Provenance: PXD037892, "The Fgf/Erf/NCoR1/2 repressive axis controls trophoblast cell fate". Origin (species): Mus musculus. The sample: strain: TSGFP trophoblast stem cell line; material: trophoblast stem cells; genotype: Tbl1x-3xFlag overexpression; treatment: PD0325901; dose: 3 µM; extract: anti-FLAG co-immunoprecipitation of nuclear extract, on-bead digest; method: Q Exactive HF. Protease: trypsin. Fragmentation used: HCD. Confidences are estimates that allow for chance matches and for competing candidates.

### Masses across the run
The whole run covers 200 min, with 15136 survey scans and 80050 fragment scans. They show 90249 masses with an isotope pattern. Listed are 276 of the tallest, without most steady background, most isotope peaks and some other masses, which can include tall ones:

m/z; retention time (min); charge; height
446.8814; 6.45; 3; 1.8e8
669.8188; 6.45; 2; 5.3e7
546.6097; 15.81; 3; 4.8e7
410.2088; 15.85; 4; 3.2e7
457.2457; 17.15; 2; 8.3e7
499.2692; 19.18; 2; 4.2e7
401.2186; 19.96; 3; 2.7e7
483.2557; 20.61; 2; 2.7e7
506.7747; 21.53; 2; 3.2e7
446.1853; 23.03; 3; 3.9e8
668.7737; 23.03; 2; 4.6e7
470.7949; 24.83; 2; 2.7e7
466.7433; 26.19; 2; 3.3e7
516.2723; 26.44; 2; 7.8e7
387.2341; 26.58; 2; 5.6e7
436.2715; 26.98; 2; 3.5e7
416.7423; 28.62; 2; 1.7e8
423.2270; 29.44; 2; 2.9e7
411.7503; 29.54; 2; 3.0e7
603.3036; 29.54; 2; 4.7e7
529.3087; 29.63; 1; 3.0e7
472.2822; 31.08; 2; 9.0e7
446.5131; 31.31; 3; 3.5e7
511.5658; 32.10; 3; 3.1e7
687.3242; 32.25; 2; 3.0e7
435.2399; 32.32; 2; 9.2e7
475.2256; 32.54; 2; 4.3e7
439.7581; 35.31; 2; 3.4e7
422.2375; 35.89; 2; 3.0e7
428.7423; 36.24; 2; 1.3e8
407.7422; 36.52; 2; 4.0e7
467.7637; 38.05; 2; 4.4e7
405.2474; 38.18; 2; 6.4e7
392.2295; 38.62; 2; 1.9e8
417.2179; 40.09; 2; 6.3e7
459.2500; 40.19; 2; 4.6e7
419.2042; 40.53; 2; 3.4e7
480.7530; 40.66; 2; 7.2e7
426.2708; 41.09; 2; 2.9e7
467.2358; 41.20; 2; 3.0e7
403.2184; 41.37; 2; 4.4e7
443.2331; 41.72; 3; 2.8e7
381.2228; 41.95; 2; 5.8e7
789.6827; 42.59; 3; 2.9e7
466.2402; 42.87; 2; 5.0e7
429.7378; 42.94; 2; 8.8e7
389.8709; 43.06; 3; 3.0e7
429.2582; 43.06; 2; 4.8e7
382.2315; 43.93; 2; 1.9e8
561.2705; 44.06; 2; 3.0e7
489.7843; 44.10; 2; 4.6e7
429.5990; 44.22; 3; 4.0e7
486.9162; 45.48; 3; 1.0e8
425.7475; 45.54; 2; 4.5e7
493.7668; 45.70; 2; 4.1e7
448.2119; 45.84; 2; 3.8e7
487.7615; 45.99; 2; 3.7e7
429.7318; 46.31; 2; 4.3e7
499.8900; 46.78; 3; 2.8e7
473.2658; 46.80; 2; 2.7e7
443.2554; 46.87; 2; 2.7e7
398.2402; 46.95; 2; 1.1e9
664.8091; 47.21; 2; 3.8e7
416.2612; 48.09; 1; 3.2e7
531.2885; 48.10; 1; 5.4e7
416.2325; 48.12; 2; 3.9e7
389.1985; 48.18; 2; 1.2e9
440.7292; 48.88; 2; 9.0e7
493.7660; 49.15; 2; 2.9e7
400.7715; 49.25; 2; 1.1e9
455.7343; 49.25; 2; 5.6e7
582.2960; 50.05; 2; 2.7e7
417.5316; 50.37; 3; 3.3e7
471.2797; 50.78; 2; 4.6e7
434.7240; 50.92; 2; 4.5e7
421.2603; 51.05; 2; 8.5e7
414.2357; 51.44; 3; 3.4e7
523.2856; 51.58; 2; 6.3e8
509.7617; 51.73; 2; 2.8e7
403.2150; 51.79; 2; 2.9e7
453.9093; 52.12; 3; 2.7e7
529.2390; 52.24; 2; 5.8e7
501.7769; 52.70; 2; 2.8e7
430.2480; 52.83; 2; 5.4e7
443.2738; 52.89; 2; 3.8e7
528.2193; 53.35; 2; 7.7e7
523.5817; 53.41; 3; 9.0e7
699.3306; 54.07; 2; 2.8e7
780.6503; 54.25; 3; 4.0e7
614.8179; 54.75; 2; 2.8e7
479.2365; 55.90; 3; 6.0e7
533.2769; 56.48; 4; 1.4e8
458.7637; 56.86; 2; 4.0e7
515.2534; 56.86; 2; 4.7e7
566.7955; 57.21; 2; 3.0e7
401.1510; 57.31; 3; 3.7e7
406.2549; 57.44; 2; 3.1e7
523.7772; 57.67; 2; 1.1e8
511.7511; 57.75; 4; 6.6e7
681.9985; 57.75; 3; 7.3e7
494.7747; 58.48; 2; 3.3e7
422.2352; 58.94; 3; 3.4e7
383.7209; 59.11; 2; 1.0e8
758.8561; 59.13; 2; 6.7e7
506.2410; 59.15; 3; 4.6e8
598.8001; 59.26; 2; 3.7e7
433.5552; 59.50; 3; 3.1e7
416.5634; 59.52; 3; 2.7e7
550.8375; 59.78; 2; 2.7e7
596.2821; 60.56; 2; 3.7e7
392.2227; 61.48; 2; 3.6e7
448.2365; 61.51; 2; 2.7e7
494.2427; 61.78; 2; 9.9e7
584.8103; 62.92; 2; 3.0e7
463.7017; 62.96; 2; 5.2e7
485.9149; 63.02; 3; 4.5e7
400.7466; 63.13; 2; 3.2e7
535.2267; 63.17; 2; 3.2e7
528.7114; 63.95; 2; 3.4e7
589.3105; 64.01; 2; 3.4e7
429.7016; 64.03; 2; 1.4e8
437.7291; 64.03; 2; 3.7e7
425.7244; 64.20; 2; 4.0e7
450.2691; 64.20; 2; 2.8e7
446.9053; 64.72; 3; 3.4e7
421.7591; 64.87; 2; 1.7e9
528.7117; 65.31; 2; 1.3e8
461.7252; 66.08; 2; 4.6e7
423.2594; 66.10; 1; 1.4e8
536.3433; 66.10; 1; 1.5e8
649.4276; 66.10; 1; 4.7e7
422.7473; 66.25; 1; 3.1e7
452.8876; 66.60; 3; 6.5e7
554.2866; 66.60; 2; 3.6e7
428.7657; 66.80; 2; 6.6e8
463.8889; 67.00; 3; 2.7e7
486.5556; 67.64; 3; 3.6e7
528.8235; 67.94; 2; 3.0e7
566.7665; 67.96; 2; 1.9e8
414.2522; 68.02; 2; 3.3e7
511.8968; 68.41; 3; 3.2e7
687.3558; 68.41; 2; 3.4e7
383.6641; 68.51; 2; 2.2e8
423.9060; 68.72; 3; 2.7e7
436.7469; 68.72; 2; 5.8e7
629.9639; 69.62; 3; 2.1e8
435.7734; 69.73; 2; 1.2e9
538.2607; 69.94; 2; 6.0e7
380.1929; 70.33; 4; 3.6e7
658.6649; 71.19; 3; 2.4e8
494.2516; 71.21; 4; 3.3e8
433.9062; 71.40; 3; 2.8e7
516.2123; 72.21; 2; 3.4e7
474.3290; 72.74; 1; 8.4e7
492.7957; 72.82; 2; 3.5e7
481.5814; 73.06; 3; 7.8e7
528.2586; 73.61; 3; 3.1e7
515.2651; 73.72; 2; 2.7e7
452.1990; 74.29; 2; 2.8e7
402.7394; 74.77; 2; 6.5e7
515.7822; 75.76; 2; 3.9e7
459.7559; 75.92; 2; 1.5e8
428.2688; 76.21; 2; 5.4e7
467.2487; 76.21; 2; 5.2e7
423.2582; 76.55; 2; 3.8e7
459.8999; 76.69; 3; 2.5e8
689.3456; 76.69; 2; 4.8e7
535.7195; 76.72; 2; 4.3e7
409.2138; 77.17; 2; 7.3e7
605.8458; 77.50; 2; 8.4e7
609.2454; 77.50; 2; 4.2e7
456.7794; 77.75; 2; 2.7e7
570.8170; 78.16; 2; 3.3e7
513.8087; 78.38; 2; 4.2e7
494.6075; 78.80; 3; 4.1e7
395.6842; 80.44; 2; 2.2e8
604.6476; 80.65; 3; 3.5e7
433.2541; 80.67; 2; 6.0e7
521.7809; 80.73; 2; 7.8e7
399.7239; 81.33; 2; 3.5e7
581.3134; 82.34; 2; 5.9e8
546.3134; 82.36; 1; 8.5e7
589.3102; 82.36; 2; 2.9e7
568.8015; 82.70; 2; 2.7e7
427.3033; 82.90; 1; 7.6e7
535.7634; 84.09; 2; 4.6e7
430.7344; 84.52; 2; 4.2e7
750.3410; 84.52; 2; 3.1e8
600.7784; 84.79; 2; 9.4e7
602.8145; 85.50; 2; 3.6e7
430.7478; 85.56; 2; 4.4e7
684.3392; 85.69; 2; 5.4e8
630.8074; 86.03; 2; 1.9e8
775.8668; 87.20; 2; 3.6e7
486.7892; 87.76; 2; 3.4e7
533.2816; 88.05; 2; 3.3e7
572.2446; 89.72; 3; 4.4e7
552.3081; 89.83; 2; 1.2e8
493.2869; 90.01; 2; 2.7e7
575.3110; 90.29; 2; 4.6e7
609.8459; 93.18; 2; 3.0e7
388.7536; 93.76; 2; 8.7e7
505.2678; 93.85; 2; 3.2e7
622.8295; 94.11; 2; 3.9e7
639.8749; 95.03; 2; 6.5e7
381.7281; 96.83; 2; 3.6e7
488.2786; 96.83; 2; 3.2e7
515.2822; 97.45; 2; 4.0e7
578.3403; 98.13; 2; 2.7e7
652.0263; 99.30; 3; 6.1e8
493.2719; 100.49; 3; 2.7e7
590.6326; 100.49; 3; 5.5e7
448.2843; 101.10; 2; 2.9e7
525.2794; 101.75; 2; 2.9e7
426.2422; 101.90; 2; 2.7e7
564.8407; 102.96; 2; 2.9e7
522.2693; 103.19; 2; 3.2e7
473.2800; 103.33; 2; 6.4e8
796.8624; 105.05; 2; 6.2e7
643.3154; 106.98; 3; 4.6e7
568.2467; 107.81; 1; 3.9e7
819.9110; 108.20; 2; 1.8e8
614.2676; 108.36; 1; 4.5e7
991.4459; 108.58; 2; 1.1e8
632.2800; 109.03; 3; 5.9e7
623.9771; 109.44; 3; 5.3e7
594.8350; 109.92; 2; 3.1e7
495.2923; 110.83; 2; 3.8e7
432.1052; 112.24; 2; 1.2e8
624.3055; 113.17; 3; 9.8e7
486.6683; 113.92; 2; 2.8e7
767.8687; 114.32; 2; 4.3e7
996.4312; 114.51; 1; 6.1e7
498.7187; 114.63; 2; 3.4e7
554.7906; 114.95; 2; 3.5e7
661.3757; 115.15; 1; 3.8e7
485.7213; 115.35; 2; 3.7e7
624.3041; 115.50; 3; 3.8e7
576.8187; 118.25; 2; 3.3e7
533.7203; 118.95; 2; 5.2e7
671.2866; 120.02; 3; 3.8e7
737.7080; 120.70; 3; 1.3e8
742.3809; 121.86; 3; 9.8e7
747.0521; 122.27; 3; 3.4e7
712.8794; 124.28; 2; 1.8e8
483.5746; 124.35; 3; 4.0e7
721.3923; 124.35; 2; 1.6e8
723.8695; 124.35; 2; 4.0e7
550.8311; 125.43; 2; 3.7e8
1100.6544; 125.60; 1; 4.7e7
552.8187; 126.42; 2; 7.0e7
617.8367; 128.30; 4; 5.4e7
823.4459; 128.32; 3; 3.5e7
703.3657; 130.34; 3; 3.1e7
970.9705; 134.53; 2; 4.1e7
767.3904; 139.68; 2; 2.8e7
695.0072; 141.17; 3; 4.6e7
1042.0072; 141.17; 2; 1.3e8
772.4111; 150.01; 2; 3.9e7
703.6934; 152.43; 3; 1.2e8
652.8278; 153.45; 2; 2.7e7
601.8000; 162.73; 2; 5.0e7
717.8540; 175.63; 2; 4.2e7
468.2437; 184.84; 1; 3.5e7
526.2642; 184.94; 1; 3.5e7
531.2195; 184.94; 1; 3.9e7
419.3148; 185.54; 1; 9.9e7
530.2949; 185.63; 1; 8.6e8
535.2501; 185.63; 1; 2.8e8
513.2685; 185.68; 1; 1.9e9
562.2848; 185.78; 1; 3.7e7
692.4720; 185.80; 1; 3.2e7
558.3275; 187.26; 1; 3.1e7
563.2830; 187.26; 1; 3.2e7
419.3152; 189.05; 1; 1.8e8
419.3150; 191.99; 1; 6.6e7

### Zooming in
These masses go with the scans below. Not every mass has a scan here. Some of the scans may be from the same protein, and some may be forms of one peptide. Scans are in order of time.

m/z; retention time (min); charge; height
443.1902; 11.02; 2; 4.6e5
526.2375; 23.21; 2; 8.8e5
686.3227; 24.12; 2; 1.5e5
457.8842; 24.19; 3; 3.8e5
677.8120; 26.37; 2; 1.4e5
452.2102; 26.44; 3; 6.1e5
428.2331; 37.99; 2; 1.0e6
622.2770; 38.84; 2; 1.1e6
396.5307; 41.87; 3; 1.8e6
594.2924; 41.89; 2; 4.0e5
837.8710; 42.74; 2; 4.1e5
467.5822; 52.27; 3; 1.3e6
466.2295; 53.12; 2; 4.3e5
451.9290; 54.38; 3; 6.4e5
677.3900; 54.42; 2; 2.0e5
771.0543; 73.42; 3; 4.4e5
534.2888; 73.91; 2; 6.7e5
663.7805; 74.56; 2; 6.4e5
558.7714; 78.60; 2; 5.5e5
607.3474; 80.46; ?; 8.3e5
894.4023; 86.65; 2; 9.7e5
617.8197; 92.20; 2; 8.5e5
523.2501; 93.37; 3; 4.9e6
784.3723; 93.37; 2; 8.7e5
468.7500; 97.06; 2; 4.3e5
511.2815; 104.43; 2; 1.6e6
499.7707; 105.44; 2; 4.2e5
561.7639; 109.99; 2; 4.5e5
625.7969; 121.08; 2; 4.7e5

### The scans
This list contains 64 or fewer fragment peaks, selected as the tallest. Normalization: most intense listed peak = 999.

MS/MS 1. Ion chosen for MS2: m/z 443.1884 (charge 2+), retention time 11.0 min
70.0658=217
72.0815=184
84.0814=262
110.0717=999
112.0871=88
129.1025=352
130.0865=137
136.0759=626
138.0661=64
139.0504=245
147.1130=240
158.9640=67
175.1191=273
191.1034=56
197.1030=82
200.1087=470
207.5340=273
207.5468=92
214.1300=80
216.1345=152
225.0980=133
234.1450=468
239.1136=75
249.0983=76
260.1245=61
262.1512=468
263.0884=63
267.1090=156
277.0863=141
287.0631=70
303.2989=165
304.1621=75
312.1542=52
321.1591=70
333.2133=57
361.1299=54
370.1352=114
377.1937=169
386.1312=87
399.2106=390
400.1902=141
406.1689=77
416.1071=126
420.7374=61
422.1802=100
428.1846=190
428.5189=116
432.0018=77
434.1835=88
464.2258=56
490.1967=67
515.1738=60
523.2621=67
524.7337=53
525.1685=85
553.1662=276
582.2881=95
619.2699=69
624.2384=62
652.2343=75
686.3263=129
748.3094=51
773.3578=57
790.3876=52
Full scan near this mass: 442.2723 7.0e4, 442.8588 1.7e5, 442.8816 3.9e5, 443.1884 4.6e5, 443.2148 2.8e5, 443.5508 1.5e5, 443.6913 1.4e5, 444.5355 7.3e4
ID: HEC(mmts)HVSK, 0.99
Protein: Protein TASOR (Tasor, Q69ZR9)
Assigned peaks: 72.0815 imm. V | 84.0814 imm. K-17 | 110.0717 imm. H | 129.1025 y1-18 | 130.0865 y1-17 | 147.1130 y1 | 216.1345 y2-18 | 234.1450 y2 | 239.1136 a2 | 249.0983 b2-18 | 267.1090 b2 | 277.0863 b4(2+) | 333.2133 y3 | 361.1299 b6-18(2+) | 370.1352 b6(2+) | 386.1312 int(C(mmts)HV) | 416.1071 b3 | 434.1835 precursor-18(2+) | 515.1738 int(EC(mmts)HV) | 525.1685 a4 | 553.1662 b4 | 619.2699 y5 | 624.2384 a5 | 652.2343 b5 | 748.3094 y6

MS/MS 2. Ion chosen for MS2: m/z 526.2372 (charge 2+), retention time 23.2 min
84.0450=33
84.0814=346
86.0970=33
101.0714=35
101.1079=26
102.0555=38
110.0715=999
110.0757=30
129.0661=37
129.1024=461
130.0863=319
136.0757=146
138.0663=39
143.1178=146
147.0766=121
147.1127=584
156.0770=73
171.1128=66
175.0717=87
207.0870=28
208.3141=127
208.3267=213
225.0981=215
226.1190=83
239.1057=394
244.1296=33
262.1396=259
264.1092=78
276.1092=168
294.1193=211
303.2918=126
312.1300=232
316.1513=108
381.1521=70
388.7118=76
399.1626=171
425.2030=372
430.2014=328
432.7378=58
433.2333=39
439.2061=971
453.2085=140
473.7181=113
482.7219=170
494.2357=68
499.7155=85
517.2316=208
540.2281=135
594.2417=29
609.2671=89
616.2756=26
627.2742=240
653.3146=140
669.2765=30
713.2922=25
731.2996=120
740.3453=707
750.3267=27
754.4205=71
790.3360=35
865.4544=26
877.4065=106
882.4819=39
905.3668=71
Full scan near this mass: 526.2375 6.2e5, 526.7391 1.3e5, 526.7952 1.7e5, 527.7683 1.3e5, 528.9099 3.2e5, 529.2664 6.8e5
ID: SSHSLDYDK, 0.99
Protein: Protein TASOR (Tasor, Q69ZR9)
Assigned peaks: 84.0814 imm. K-17 | 86.0970 imm. L/I | 101.1079 imm. K | 110.0715 imm. H | 129.1024 y1-18 | 130.0863 y1-17 | 136.0757 imm. Y | 147.0766 a2 | 147.1127 y1 | 175.0717 b2 | 207.0870 int(SH-18) | 225.0981 int(SH) | 244.1296 y2-18 | 262.1396 y2 | 294.1193 b3-18 | 312.1300 b3 | 316.1513 int(SLD) | 381.1521 b4-18 | 399.1626 b4 | 425.2030 y3 | 430.2014 y7-18(2+) | 439.2061 y7(2+) | 453.2085 int(HSLD) | 473.7181 y8-18(2+) | 482.7219 y8(2+) | 494.2357 b5-18 | 517.2316 precursor-18(2+) | 540.2281 y4 | 609.2671 b6-18 | 627.2742 b6 | 653.3146 y5 | 740.3453 y6 | 790.3360 b7 | 877.4065 y7 | 905.3668 b8

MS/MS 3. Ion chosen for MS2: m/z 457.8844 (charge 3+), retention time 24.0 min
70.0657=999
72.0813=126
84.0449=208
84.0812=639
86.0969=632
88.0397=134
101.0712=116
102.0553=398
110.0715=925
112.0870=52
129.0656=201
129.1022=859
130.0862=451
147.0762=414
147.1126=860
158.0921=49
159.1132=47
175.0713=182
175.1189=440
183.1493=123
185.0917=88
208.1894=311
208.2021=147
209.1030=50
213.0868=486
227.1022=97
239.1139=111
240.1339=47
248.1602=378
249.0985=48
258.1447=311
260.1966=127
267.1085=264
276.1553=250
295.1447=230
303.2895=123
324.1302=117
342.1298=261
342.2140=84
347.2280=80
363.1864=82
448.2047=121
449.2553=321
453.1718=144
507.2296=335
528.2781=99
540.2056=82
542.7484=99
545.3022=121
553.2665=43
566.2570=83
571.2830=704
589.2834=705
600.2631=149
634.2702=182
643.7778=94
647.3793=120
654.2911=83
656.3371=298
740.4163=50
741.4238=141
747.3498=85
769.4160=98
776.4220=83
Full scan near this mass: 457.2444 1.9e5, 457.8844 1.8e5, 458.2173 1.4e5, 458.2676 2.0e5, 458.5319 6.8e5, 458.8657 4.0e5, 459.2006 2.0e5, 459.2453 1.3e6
ID: KNVGGDPDPEDTK, 0.99
Protein: Protein TASOR (Tasor, Q69ZR9)
Assigned peaks: 70.0657 imm. P | 72.0813 imm. V | 84.0449 imm. E-18 | 84.0812 imm. K-17 | 88.0397 imm. D | 102.0553 imm. E | 129.1022 y1-18 | 130.0862 y1-17 | 147.1126 y1 | 248.1602 y2 | 295.1447 y5(2+) | 342.1298 int(DPE) | 342.2140 b3 | 363.1864 y3 | 553.2665 b6-18 | 571.2830 b6 | 589.2834 y5

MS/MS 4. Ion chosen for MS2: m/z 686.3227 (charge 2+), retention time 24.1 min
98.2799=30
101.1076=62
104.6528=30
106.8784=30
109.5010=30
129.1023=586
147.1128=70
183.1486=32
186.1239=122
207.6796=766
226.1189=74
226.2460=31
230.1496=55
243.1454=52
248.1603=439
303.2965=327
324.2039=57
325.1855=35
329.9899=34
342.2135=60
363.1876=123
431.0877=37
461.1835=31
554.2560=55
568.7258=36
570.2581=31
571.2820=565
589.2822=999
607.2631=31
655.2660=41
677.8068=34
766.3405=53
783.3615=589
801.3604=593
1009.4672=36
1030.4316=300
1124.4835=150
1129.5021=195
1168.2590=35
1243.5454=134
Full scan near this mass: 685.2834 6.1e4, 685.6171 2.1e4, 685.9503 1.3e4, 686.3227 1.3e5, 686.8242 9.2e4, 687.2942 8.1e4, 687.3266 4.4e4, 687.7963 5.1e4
The same neutral mass as scan 3, in a different charge state and at about the same time. Recurring here: that scan's b3, b6, y1, y2, y3 and y5.
ID: KNVGGDPDPEDTK, 0.99
Protein: Protein TASOR (Tasor, Q69ZR9)
Assigned peaks: 101.1076 a1 | 129.1023 y1-18 | 147.1128 y1 | 226.1189 b2-17 | 230.1496 y2-18 | 243.1454 b2 | 248.1603 y2 | 324.2039 b3-18 | 325.1855 b3-17 | 342.2135 b3 | 363.1876 y3 | 554.2560 b6-17 | 571.2820 b6 | 589.2822 y5 | 677.8068 precursor-17(2+) | 766.3405 b8-17 | 783.3615 b8 | 801.3604 y7 | 1009.4672 b10 | 1030.4316 y10 | 1124.4835 b11 | 1129.5021 y11 | 1243.5454 y12

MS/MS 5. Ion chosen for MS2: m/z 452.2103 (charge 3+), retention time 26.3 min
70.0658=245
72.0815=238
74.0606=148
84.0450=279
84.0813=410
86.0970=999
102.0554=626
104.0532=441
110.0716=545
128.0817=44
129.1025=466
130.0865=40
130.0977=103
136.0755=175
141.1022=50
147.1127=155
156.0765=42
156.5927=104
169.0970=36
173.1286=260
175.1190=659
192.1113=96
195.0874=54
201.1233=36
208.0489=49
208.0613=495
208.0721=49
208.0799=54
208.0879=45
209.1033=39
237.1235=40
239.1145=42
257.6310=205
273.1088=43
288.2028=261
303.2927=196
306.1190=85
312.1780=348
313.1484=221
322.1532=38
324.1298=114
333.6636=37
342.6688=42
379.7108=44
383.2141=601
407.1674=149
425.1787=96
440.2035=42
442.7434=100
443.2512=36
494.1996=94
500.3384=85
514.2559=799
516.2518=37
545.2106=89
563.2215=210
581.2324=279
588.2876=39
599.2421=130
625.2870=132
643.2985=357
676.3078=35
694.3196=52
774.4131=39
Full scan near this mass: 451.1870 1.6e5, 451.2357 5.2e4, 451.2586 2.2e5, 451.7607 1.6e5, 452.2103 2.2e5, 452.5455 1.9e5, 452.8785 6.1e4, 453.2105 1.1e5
ID: EGHTSSLEMAHR, 0.99
Protein: Target of EGR1 protein 1 (Toe1, Q9D2E2)
Assigned peaks: 74.0606 imm. T | 84.0450 imm. E-18 | 86.0970 imm. L/I | 102.0554 a1 | 104.0532 imm. M | 110.0716 imm. H | 156.5927 y2(2+) | 173.1286 int(SL-28) | 175.1190 y1 | 192.1113 y3(2+) | 195.0874 int(GH) | 201.1233 int(SL) | 209.1033 int(AH) | 239.1145 int(HT) | 257.6310 y4(2+) | 306.1190 b3-18 | 312.1780 y2 | 313.1484 y5-18(2+) | 322.1532 y5(2+) | 324.1298 b3 | 383.2141 y3 | 407.1674 b4-18 | 425.1787 b4 | 494.1996 b5-18 | 514.2559 y4 | 516.2518 y9(2+) | 581.2324 b6-18 | 599.2421 b6 | 625.2870 y5-18 | 643.2985 y5 | 694.3196 b7-18

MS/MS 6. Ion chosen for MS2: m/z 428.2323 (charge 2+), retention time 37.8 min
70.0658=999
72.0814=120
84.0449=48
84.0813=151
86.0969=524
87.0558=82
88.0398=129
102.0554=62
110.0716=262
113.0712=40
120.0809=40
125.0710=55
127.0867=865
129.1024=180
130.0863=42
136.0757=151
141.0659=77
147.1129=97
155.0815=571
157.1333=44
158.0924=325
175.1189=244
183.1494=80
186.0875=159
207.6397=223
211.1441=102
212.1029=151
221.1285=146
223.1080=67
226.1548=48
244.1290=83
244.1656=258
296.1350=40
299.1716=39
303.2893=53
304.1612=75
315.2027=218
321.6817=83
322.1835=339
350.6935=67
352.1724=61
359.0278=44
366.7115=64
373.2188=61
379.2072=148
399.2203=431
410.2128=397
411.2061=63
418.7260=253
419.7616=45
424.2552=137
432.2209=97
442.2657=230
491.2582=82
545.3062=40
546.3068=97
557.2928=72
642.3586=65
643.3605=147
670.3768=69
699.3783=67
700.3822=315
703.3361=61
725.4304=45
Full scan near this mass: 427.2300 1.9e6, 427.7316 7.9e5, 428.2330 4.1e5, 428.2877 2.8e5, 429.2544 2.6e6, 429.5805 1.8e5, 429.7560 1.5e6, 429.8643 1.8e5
ID: NALDPTPK, 0.99
Protein: Protein TASOR (Tasor, Q69ZR9)
Assigned peaks: 70.0658 imm. P | 84.0813 imm. K-17 | 86.0969 imm. L/I | 87.0558 a1 | 88.0398 imm. D | 129.1024 y1-18 | 130.0863 y1-17 | 147.1129 y1 | 158.0924 a2 | 186.0875 b2 | 226.1548 y2-18 | 244.1656 y2 | 299.1716 b3 | 424.2552 y4-18 | 442.2657 y4 | 557.2928 y5 | 670.3768 y6

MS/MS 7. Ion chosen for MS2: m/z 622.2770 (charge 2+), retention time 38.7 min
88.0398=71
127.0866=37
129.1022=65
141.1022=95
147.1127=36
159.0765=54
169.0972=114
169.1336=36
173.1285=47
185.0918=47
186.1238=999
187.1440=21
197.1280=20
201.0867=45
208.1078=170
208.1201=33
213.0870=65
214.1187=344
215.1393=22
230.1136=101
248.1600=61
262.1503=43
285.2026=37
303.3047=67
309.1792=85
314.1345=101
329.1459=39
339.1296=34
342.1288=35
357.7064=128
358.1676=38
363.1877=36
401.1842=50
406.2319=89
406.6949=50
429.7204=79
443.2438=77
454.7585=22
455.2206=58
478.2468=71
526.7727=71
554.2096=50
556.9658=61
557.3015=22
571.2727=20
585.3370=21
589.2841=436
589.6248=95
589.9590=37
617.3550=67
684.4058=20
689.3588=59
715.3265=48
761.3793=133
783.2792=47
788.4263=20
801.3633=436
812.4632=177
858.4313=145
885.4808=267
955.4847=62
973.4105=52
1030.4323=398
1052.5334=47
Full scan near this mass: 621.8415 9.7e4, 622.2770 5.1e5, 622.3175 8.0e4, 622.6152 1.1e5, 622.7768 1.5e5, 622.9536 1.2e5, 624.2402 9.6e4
Against scan 4, this peptide measures about 128.09 Da lighter. Recurring here: scan 4's y1, y2, y3, y5, y7 and y10. Shifted by that mass: that scan's b3 to 214.1187 (b2 here).
ID: NVGGDPDPEDTK, 0.99
Protein: Protein TASOR (Tasor, Q69ZR9)
Assigned peaks: 88.0398 imm. D | 129.1022 y1-18 | 147.1127 y1 | 185.0918 int(DP-28) | 186.1238 a2 | 213.0870 int(DP) | 214.1187 b2 | 248.1600 y2 | 329.1459 int(VGGD) | 342.1288 int(DPE) | 363.1877 y3 | 401.1842 y7(2+) | 554.2096 int(PDPED) | 571.2727 y5-18 | 589.2841 y5 | 801.3633 y7 | 973.4105 y9 | 1030.4323 y10

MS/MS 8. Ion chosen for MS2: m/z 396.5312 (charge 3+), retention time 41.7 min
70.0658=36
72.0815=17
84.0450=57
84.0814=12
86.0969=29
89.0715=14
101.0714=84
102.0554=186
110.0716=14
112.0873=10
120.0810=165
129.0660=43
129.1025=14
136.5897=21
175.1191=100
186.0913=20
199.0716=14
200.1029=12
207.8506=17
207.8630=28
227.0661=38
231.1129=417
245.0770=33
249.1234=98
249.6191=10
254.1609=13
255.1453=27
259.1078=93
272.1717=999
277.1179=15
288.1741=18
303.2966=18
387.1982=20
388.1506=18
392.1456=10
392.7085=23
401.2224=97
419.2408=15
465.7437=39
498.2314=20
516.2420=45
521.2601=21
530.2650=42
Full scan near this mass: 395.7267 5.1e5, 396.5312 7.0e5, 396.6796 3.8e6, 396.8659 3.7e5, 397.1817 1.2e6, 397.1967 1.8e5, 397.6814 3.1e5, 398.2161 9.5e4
ID: GAEEPERPFR, 0.98
Protein: Protein TASOR (Tasor, Q69ZR9)
Assigned peaks: 70.0658 imm. P | 84.0450 imm. E-18 | 101.0714 a2 | 102.0554 imm. E | 112.0873 imm. R-17 | 120.0810 imm. F | 129.0660 b2 | 175.1191 y1 | 288.1741 y4(2+) | 392.7085 y6-17(2+) | 401.2224 y6(2+) | 419.2408 y3 | 465.7437 y7(2+) | 498.2314 b9-18(2+) | 521.2601 y8-18(2+) | 530.2650 y8(2+)

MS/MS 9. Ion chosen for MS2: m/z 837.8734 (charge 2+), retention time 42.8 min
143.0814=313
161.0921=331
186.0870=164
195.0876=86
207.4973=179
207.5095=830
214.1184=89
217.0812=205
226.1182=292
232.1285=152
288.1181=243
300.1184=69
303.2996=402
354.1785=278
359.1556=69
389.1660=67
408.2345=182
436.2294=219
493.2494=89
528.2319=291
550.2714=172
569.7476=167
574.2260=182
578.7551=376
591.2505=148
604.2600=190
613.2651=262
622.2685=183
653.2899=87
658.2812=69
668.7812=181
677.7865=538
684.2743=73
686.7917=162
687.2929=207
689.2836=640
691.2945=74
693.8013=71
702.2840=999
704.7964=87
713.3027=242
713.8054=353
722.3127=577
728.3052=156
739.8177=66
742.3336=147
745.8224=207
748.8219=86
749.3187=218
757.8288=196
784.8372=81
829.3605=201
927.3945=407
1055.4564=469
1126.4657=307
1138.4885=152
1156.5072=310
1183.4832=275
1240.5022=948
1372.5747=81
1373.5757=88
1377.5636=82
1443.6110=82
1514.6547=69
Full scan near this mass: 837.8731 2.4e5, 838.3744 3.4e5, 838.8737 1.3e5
ID: SYGHEQPQQTSEAAAA, 0.99
Protein: Protein TASOR (Tasor, Q69ZR9)
Assigned peaks: 143.0814 y2-18 | 161.0921 y2 | 195.0876 int(GH) | 214.1184 y3-18 | 217.0812 int(SE) | 226.1182 int(QP) | 232.1285 y3 | 288.1181 int(SEA) | 354.1785 int(QPQ) | 359.1556 int(SEAA) | 389.1660 int(TSEA) | 528.2319 b9(2+) | 569.7476 b10-18(2+) | 574.2260 b5 | 578.7551 b10(2+) | 613.2651 b11-18(2+) | 622.2685 b11(2+) | 677.7865 b12-18(2+) | 684.2743 b6-18 | 686.7917 b12(2+) | 687.2929 b12(2+) iso1 | 702.2840 b6 | 713.3027 b13-18(2+) | 713.8054 b13-18(2+) iso1 | 722.3127 b13(2+) | 748.8219 b14-18(2+) | 749.3187 b14-17(2+) | 757.8288 b14(2+) | 784.8372 b15-17(2+) | 829.3605 precursor-17(2+) | 927.3945 b8 | 1055.4564 b9 | 1138.4885 b10-18 | 1156.5072 b10 | 1372.5747 b12 | 1373.5757 b12 iso1 | 1443.6110 b13 | 1514.6547 b14

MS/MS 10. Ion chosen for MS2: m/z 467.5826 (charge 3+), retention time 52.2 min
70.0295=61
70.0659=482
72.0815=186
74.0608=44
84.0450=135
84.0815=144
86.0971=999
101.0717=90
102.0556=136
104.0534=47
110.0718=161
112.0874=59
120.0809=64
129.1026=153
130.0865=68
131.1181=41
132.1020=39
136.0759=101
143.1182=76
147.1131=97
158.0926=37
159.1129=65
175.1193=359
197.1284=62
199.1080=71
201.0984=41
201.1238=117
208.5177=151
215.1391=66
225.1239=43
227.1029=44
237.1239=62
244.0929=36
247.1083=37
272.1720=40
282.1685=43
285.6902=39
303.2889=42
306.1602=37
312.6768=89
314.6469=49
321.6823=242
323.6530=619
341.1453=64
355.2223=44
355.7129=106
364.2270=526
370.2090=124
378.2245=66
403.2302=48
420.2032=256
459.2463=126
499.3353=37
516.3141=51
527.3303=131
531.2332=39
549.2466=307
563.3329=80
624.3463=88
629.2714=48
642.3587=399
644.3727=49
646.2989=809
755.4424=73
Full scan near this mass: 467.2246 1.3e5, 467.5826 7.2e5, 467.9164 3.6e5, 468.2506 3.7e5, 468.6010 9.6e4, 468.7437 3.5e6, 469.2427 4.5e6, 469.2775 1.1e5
ID: RKLEDLPENMR, 0.99
Protein: Protein TASOR (Tasor, Q69ZR9)
Assigned peaks: 70.0659 imm. P | 84.0450 imm. E-18 | 84.0815 imm. K-17 | 86.0971 imm. L/I | 102.0556 imm. E | 104.0534 imm. M | 112.0874 imm. R-17 | 158.0926 y1-17 | 175.1193 y1 | 199.1080 int(PE-28) | 227.1029 int(PE) | 244.0929 int(EN) | 306.1602 y2 | 312.6768 b5-18(2+) | 314.6469 y5-18(2+) | 321.6823 b5(2+) | 323.6530 y5(2+) | 341.1453 int(PEN) | 378.2245 b6(2+) | 420.2032 y3 | 499.3353 a4 | 527.3303 b4 | 531.2332 y4-18 | 549.2466 y4 | 624.3463 b5-18 | 629.2714 y5-17 | 642.3587 b5 | 646.2989 y5 | 755.4424 b6

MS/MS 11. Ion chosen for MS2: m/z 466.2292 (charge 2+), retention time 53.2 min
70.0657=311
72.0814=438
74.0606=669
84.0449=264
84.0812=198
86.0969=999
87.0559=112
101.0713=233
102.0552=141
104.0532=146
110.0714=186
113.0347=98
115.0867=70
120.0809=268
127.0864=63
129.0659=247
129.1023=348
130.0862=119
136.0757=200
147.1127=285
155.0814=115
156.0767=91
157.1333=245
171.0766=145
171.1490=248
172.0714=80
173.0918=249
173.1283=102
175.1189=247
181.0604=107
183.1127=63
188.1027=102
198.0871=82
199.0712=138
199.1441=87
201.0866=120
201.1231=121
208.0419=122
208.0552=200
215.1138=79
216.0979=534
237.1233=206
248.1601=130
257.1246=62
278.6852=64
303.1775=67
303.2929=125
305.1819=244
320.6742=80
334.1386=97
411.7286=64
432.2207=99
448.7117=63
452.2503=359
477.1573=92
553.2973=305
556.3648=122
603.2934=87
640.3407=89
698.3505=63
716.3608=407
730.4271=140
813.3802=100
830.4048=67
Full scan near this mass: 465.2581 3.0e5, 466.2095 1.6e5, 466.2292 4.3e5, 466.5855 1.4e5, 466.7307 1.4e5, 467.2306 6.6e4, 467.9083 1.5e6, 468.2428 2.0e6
ID: QSYKYDK, 0.25
Protein: Phospholipid phosphatase 3 (Plpp3, Q99JY8), if the peptide is right
Assigned peaks: 84.0449 imm. Q-17 | 84.0812 imm. K-17 | 101.0713 a1 | 129.1023 y1-18 | 130.0862 y1-17 | 136.0757 imm. Y | 147.1127 y1 | 188.1027 a2 | 198.0871 b2-18 | 199.0712 b2-17 | 216.0979 b2 | 553.2973 y4 | 698.3505 y5-18 | 716.3608 y5

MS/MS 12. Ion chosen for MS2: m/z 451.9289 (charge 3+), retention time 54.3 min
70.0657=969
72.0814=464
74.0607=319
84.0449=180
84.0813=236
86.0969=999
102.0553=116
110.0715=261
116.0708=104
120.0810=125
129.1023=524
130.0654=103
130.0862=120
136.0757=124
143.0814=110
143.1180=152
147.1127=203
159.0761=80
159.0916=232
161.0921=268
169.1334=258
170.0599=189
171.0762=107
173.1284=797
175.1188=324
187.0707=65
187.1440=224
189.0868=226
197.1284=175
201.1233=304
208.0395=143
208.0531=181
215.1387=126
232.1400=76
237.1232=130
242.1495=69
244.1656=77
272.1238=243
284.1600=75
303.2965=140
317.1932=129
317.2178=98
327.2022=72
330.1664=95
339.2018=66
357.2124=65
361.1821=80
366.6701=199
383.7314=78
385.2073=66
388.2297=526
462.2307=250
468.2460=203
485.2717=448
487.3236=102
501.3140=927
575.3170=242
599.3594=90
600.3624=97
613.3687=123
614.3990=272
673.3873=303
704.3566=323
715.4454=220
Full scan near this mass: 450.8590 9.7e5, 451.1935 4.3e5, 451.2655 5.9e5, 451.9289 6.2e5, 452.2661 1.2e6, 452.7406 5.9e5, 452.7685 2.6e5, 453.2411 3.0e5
ID: KVEQPVGEGLAVK, 0.99
Protein: Lysine-rich nucleolar protein 1 (Knop1, Q9Z2Q2)
Assigned peaks: 70.0657 imm. P | 72.0814 imm. V | 74.0607 y1(2+) | 84.0449 imm. E-18 | 84.0813 imm. K-17 | 86.0969 imm. L/I | 102.0553 imm. E | 129.1023 y1-18 | 130.0862 y1-17 | 147.1127 y1 | 242.1495 int(GLA) | 244.1656 y5(2+) | 317.2178 y3 | 339.2018 b3-18 | 357.2124 b3 | 468.2460 b4-17 | 485.2717 b4 | 487.3236 y5 | 673.3873 y7
Likely interfering peptide: TSTILAAAR (2+), giving 175.1188 y1 | 189.0868 b2 | 317.1932 y3 | 388.2297 y4 | 501.3140 y5 | 614.3990 y6 | 715.4454 y7

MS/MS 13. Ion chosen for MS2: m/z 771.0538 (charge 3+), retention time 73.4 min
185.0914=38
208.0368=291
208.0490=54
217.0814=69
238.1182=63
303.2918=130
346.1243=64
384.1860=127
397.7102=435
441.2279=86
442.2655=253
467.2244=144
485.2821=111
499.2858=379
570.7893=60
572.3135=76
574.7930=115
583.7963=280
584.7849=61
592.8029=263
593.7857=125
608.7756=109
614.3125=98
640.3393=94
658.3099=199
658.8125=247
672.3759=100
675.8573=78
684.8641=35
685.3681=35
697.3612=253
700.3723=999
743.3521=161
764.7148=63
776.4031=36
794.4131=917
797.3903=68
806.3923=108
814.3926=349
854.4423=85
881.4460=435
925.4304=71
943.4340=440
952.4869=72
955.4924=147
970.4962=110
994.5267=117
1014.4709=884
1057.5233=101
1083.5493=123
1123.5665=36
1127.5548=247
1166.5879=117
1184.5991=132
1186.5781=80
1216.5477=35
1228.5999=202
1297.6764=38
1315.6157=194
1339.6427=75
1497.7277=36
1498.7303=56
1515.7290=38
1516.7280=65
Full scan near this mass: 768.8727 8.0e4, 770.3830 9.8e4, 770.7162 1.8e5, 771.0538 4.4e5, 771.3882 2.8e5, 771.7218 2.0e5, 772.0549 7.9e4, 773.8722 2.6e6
ID: RSLQSQPGTQTLAEAEDGPPTK, 0.99
Protein: Target of EGR1 protein 1 (Toe1, Q9D2E2)
Assigned peaks: 384.1860 int(QPGT) | 442.2655 y4 | 485.2821 b4 | 499.2858 y5 | 572.3135 b5 | 583.7963 b11-18(2+) | 592.8029 b11(2+) | 614.3125 y6 | 640.3393 b12-18(2+) | 672.3759 a6 | 675.8573 b13-18(2+) | 684.8641 b13(2+) | 685.3681 b13(2+) iso1 | 700.3723 b6 | 743.3521 y7 | 797.3903 y16-18(2+) | 806.3923 y16(2+) | 814.3926 y8 | 854.4423 b8 | 925.4304 y9-18 | 943.4340 y9 | 955.4924 b9 | 1014.4709 y10 | 1083.5493 b10 | 1127.5548 y11 | 1166.5879 b11-18 | 1184.5991 b11 | 1228.5999 y12 | 1297.6764 b12 | 1339.6427 y13-17

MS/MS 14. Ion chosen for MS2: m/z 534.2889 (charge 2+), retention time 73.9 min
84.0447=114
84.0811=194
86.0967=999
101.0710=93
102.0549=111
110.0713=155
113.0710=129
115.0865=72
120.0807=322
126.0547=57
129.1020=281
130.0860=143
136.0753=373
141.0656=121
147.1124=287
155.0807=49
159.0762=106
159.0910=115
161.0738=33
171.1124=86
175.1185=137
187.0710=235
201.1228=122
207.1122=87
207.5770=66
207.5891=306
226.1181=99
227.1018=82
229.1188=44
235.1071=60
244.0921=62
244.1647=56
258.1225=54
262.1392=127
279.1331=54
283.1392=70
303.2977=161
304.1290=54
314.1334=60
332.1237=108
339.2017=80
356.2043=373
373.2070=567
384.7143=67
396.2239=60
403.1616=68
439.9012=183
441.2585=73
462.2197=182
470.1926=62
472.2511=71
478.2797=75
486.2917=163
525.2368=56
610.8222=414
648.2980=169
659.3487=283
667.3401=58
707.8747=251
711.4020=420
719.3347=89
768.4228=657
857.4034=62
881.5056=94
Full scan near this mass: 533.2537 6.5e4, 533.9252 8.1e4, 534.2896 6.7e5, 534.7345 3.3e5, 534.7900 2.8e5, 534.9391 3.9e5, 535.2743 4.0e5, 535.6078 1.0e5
ID: ADLGPQLPEK, 0.99
Protein: Lysine-rich nucleolar protein 1 (Knop1, Q9Z2Q2)
Assigned peaks: 84.0447 imm. E-18 | 84.0811 imm. K-17 | 86.0967 imm. L/I | 101.0710 imm. Q | 102.0549 imm. E | 129.1020 y1-18 | 130.0860 y1-17 | 147.1124 y1 | 159.0762 a2 | 187.0710 b2 | 283.1392 int(GPQ) | 339.2017 int(PQL) | 356.2043 y6(2+) | 373.2070 y3 | 384.7143 y7(2+) | 396.2239 int(LGPQ) | 441.2585 y8(2+) | 486.2917 y4 | 711.4020 y6 | 768.4228 y7 | 881.5056 y8

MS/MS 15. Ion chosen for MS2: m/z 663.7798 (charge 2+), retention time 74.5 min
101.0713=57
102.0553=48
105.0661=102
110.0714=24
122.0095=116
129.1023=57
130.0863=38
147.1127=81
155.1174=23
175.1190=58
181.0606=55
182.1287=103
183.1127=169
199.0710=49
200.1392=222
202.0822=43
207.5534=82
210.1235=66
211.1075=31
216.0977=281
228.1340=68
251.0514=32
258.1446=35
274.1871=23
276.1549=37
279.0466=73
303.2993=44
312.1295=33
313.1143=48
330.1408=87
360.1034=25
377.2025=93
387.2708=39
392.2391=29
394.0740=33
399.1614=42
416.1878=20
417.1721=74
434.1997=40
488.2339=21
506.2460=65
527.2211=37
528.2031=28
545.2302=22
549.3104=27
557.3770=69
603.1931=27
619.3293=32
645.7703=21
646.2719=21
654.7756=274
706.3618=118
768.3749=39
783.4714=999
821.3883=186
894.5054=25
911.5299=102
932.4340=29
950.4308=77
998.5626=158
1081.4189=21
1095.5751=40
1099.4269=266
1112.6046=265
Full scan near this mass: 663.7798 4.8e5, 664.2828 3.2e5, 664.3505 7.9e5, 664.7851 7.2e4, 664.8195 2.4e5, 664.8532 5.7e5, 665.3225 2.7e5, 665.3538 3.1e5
ID: QVC(mmts)EDSLETEK, 0.99
Protein: Target of EGR1 protein 1 (Toe1, Q9D2E2)
Assigned peaks: 101.0713 a1 | 102.0553 imm. E | 129.1023 y1-18 | 130.0863 y1-17 | 147.1127 y1 | 200.1392 a2 | 210.1235 b2-18 | 211.1075 b2-17 | 228.1340 b2 | 258.1446 y2-18 | 276.1549 y2 | 360.1034 b3-17 | 377.2025 y3 | 394.0740 int(C(mmts)ED) | 488.2339 y4-18 | 506.2460 y4 | 603.1931 b5-18 | 619.3293 y5 | 654.7756 precursor-18(2+) | 706.3618 y6 | 821.3883 y7 | 950.4308 y8 | 1081.4189 y9-18 | 1099.4269 y9

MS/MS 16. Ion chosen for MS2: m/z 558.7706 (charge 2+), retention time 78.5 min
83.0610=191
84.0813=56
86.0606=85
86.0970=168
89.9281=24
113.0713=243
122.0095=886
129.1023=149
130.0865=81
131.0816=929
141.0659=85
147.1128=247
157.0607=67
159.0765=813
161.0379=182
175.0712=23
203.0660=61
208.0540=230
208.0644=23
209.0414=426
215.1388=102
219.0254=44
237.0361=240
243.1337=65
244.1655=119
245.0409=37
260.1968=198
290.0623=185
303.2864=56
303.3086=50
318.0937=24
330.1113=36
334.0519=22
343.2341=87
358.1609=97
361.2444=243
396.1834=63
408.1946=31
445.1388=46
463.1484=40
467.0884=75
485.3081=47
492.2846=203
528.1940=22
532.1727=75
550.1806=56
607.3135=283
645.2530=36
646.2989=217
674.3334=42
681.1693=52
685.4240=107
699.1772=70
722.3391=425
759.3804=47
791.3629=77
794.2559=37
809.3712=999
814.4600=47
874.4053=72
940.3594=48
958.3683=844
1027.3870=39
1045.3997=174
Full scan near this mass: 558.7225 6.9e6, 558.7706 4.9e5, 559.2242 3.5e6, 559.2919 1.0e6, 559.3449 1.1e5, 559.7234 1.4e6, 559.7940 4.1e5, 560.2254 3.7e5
Relative to scan 10, this peptide measures about 284.20 Da lighter. The peaks in common include scan 10's y5. Moved by the same mass: scan 10's b4 to 243.1337 (b2 here), b5 to 358.1609 (b3 here).
ID: LEDLPENMR, 0.90
Protein: Protein TASOR (Tasor, Q69ZR9)
Assigned peaks: 86.0970 imm. L/I | 215.1388 a2 | 243.1337 b2 | 358.1609 b3 | 646.2989 y5 | 759.3804 y6 | 874.4053 y7

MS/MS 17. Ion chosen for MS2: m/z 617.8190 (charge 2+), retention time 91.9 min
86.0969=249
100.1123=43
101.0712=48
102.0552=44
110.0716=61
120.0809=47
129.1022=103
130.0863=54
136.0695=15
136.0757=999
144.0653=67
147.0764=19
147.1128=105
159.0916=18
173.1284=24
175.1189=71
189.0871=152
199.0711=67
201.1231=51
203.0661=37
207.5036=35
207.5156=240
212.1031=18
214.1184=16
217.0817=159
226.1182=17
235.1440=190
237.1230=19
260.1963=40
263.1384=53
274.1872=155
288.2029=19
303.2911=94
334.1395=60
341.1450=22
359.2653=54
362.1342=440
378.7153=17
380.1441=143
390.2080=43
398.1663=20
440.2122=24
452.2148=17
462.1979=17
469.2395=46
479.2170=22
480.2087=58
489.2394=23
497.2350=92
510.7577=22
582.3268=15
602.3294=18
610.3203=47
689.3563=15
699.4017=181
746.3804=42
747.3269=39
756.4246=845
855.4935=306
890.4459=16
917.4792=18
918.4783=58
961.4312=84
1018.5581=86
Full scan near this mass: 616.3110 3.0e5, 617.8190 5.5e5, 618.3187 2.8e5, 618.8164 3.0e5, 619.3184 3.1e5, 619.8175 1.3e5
ID: DTYVGPNEVLK, 0.99
Protein: Protein TASOR (Tasor, Q69ZR9)
Assigned peaks: 86.0969 imm. L/I | 102.0552 imm. E | 129.1022 y1-18 | 130.0863 y1-17 | 136.0757 imm. Y | 147.1128 y1 | 189.0871 a2 | 199.0711 b2-18 | 212.1031 int(PN) | 217.0817 b2 | 235.1440 int(YV-28) | 260.1963 y2 | 263.1384 int(YV) | 341.1450 int(PNE) | 359.2653 y3 | 362.1342 b3-18 | 378.7153 y7(2+) | 380.1441 b3 | 398.1663 int(GPNE) | 440.2122 int(PNEV) | 479.2170 b4 | 699.4017 y6 | 747.3269 b7 | 756.4246 y7 | 855.4935 y8 | 1018.5581 y9

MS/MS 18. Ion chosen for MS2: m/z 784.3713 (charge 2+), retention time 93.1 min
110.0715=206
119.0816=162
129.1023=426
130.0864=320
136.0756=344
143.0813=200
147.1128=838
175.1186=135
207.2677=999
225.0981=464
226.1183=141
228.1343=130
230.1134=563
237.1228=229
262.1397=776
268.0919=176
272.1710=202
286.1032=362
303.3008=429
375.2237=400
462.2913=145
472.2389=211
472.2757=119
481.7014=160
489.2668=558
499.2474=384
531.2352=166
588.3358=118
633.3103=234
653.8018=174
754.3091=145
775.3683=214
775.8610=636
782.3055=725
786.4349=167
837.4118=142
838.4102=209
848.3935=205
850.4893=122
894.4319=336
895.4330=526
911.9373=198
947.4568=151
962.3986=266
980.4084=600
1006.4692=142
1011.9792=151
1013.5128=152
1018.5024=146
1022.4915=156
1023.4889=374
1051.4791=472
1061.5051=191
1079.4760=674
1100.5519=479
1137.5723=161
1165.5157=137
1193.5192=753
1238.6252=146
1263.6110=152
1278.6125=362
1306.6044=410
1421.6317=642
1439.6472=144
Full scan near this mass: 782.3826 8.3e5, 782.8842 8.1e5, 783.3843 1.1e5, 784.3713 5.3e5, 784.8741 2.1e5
ID: RNQSFC(mmts)PTVNLDK, 0.99
Protein: Large ribosomal subunit protein uL15 (Rpl27a, P14115)
Assigned peaks: 129.1023 y1-18 | 130.0864 y1-17 | 147.1128 y1 | 228.1343 int(NL) | 262.1397 y2 | 375.2237 y3 | 472.2389 y4-17 | 481.7014 b8-18(2+) | 489.2668 y4 | 531.2352 b9-18(2+) | 588.3358 y5 | 633.3103 b5 | 653.8018 b11(2+) | 754.3091 a6 | 775.3683 precursor-18(2+) | 775.8610 precursor-17(2+) | 782.3055 b6 | 786.4349 y7 | 962.3986 b8-18 | 980.4084 b8 | 1051.4791 a9 | 1079.4760 b9 | 1193.5192 b10 | 1278.6125 a11 | 1306.6044 b11 | 1421.6317 b12

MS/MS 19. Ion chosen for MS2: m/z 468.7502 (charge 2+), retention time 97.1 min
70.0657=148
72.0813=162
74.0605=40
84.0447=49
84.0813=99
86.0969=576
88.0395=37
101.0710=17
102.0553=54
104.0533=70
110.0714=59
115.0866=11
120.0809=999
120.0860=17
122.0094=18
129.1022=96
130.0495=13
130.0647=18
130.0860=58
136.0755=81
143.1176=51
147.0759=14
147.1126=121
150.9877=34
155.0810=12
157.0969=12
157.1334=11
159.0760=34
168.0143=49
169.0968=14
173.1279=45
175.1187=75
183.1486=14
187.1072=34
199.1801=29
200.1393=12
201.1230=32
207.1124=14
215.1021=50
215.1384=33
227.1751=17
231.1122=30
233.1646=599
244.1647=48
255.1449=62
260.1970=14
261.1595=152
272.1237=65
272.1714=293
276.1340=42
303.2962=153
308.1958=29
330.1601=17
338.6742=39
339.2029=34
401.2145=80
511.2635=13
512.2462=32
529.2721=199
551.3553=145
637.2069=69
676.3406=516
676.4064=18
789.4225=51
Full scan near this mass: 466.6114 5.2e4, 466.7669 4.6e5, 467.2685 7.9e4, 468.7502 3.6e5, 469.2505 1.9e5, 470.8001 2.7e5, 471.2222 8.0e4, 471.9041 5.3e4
ID: FLFQEPR, 0.99
Protein: Protein TASOR (Tasor, Q69ZR9)
Assigned peaks: 70.0657 imm. P | 84.0447 imm. E-18 | 86.0969 imm. L/I | 101.0710 imm. Q | 102.0553 imm. E | 120.0809 imm. F | 175.1187 y1 | 233.1646 a2 | 255.1449 y2-17 | 261.1595 b2 | 272.1714 y2 | 276.1340 int(FQ) | 330.1601 y5-17(2+) | 338.6742 y5(2+) | 401.2145 y3 | 511.2635 y4-18 | 512.2462 y4-17 | 529.2721 y4 | 676.3406 y5 | 789.4225 y6

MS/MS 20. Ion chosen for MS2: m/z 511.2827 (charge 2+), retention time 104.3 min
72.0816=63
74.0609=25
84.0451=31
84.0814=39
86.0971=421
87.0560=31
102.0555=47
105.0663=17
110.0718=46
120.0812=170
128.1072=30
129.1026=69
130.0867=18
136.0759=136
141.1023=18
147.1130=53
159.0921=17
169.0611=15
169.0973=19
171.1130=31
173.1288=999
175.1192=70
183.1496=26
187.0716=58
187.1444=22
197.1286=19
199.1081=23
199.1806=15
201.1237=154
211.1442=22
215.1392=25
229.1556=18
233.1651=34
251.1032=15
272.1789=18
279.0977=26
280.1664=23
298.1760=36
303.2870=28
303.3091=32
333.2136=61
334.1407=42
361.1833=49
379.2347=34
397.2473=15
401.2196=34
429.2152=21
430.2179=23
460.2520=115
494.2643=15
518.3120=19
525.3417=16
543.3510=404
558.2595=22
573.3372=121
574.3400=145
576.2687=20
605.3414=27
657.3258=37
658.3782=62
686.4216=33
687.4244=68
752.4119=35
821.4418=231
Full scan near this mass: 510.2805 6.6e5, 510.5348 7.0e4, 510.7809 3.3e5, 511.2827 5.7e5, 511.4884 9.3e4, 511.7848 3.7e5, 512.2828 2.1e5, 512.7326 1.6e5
ID: SIYDPLSVK, 0.99
Protein: Protein TASOR (Tasor, Q69ZR9)
Assigned peaks: 72.0816 imm. V | 84.0814 imm. K-17 | 86.0971 imm. L/I | 129.1026 y1-18 | 130.0867 y1-17 | 136.0759 imm. Y | 147.1130 y1 | 173.1288 a2 | 183.1496 int(PL-28) | 201.1237 b2 | 211.1442 int(PL) | 215.1392 y4-17(2+) | 229.1556 y2-17 | 251.1032 int(YD-28) | 272.1789 y5(2+) | 279.0977 int(YD) | 280.1664 int(PLS-18) | 298.1760 int(PLS) | 333.2136 y3 | 397.2473 int(PLSV) | 525.3417 y5-18 | 543.3510 y5 | 558.2595 b5-18 | 576.2687 b5 | 658.3782 y6 | 821.4418 y7

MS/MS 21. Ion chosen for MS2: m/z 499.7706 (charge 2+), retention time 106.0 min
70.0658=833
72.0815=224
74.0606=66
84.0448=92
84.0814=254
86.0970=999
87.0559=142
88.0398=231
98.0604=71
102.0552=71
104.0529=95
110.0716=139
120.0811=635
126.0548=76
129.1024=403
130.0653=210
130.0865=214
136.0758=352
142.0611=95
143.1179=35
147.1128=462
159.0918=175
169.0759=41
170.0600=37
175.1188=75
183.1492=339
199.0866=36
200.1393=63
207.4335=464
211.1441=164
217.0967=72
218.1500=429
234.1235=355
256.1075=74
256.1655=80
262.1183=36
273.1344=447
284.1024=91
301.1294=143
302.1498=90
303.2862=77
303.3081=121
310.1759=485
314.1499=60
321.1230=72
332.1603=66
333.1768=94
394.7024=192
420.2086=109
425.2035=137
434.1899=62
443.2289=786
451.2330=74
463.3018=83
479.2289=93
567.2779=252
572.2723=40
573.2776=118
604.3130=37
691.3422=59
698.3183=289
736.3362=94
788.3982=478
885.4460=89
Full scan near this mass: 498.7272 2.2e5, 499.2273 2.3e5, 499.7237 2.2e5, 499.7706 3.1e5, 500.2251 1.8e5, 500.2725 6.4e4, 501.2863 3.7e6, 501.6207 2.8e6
ID: IPPSFFYK, 0.99
Protein: Protein TASOR (Tasor, Q69ZR9)
Assigned peaks: 70.0658 imm. P | 84.0814 imm. K-17 | 86.0970 imm. L/I | 120.0811 imm. F | 129.1024 y1-18 | 130.0865 y1-17 | 136.0758 imm. Y | 147.1128 y1 | 183.1492 a2 | 211.1441 b2 | 310.1759 y2 | 314.1499 int(PSF-18) | 332.1603 int(PSF) | 394.7024 y6(2+) | 443.2289 y7(2+) | 479.2289 int(PSFF) | 604.3130 y4 | 691.3422 y5 | 788.3982 y6 | 885.4460 y7

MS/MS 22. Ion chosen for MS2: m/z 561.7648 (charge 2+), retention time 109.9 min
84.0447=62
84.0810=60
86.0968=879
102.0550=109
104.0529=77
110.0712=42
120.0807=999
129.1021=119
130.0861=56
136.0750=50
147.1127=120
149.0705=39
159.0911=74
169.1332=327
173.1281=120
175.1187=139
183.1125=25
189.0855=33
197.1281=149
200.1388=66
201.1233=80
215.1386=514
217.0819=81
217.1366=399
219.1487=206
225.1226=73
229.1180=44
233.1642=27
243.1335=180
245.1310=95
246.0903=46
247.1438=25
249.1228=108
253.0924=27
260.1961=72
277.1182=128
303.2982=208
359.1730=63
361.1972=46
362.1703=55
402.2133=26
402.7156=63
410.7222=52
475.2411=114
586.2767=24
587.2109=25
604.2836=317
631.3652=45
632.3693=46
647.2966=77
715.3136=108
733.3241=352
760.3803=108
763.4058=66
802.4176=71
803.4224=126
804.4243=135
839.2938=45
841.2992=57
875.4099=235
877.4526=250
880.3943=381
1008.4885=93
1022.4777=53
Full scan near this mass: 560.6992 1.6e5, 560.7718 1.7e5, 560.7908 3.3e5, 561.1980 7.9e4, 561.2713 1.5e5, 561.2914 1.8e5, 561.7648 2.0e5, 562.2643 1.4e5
ID: ELFEENWR, 0.99
Protein: Protein TASOR (Tasor, Q69ZR9)
Assigned peaks: 84.0447 imm. E-18 | 86.0968 imm. L/I | 102.0550 a1 | 120.0807 imm. F | 159.0911 imm. W | 175.1187 y1 | 215.1386 a2 | 225.1226 b2-18 | 243.1335 b2 | 249.1228 int(FE-28) | 277.1182 int(FE) | 361.1972 y2 | 475.2411 y3 | 586.2767 y4-18 | 604.2836 y4 | 715.3136 y5-18 | 733.3241 y5 | 880.3943 y6
Likely interfering peptide: VFDLEDEVR (2+), giving 247.1438 b2 | 362.1703 b3 | 647.2966 y5 | 760.3803 y6 | 875.4099 y7 | 1022.4777 y8

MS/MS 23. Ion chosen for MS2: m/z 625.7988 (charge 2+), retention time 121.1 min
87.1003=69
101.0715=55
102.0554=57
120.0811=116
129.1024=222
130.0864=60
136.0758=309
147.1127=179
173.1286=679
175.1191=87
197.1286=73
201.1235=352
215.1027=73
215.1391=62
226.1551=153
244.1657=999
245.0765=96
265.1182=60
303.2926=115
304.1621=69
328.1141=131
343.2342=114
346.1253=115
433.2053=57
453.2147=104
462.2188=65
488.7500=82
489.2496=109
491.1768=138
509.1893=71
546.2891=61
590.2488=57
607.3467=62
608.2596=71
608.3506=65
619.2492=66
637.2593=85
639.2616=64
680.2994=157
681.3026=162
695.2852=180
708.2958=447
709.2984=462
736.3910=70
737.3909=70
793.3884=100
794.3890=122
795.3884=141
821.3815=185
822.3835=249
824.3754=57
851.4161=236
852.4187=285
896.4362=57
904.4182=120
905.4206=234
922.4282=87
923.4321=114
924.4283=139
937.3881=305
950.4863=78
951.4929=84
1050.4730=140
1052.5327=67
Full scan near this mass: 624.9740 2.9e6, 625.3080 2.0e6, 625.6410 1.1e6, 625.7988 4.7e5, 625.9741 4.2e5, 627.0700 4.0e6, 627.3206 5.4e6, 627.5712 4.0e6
ID: SLLNQC(mmts)IEER, 0.99
Protein: Target of EGR1 protein 1 (Toe1, Q9D2E2)
Assigned peaks: 101.0715 imm. Q | 102.0554 imm. E | 173.1286 a2 | 175.1191 y1 | 201.1235 b2 | 304.1621 y2 | 433.2053 y3 | 546.2891 y4 | 695.2852 y5 | 937.3881 y7 | 1050.4730 y8

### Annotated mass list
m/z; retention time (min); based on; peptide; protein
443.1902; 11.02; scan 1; HEC(mmts)HVSK; Tasor
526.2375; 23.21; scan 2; SSHSLDYDK; Tasor
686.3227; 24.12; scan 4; KNVGGDPDPEDTK; Tasor
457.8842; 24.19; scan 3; KNVGGDPDPEDTK; Tasor
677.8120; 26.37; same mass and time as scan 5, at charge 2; EGHTSSLEMAHR; Toe1
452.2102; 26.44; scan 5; EGHTSSLEMAHR; Toe1
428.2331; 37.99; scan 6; NALDPTPK; Tasor
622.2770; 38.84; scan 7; NVGGDPDPEDTK; Tasor
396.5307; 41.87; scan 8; GAEEPERPFR; Tasor
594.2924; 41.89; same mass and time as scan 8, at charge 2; GAEEPERPFR; Tasor
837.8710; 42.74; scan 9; SYGHEQPQQTSEAAAA; Tasor
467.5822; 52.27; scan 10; RKLEDLPENMR; Tasor
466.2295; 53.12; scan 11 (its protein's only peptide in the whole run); QSYKYDK (only a guess); Plpp3, if the peptide is right (rests on one peptide)
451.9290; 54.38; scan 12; KVEQPVGEGLAVK; Knop1
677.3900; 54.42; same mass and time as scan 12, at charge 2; KVEQPVGEGLAVK; Knop1
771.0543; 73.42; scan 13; RSLQSQPGTQTLAEAEDGPPTK; Toe1
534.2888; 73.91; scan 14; ADLGPQLPEK; Knop1
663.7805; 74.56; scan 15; QVC(mmts)EDSLETEK; Toe1
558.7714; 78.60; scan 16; LEDLPENMR; Tasor
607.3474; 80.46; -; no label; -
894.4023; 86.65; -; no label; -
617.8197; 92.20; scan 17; DTYVGPNEVLK; Tasor
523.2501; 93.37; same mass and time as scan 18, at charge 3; RNQSFC(mmts)PTVNLDK; Rpl27a
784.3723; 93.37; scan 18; RNQSFC(mmts)PTVNLDK; Rpl27a
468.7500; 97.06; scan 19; FLFQEPR; Tasor
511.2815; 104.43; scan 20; SIYDPLSVK; Tasor
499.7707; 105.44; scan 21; IPPSFFYK; Tasor
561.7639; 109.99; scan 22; ELFEENWR; Tasor
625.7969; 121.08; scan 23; SLLNQC(mmts)IEER; Toe1

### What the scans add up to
- Scans 1, 2, 3, 4, 6, 7, 8, 9, 10, 16, 17, 19, 20, 21 and 22: 14 peptides of Protein TASOR (Tasor, Q69ZR9). These scans cover residues 63-78, 83-92, 245-253, 262-276, 401-419, 489-495, 616-623, 665-673, 688-700 and 707-717 of its 1610 residues.
- Scans 5, 13, 15 and 23: 4 peptides of Target of EGR1 protein 1 (Toe1, Q9D2E2). These scans cover residues 75-84, 348-380 and 398-409 of its 511 residues.
- Scans 12 and 14: 2 peptides of Lysine-rich nucleolar protein 1 (Knop1, Q9Z2Q2). These scans cover residues 8-17 and 275-287 of its 478 residues.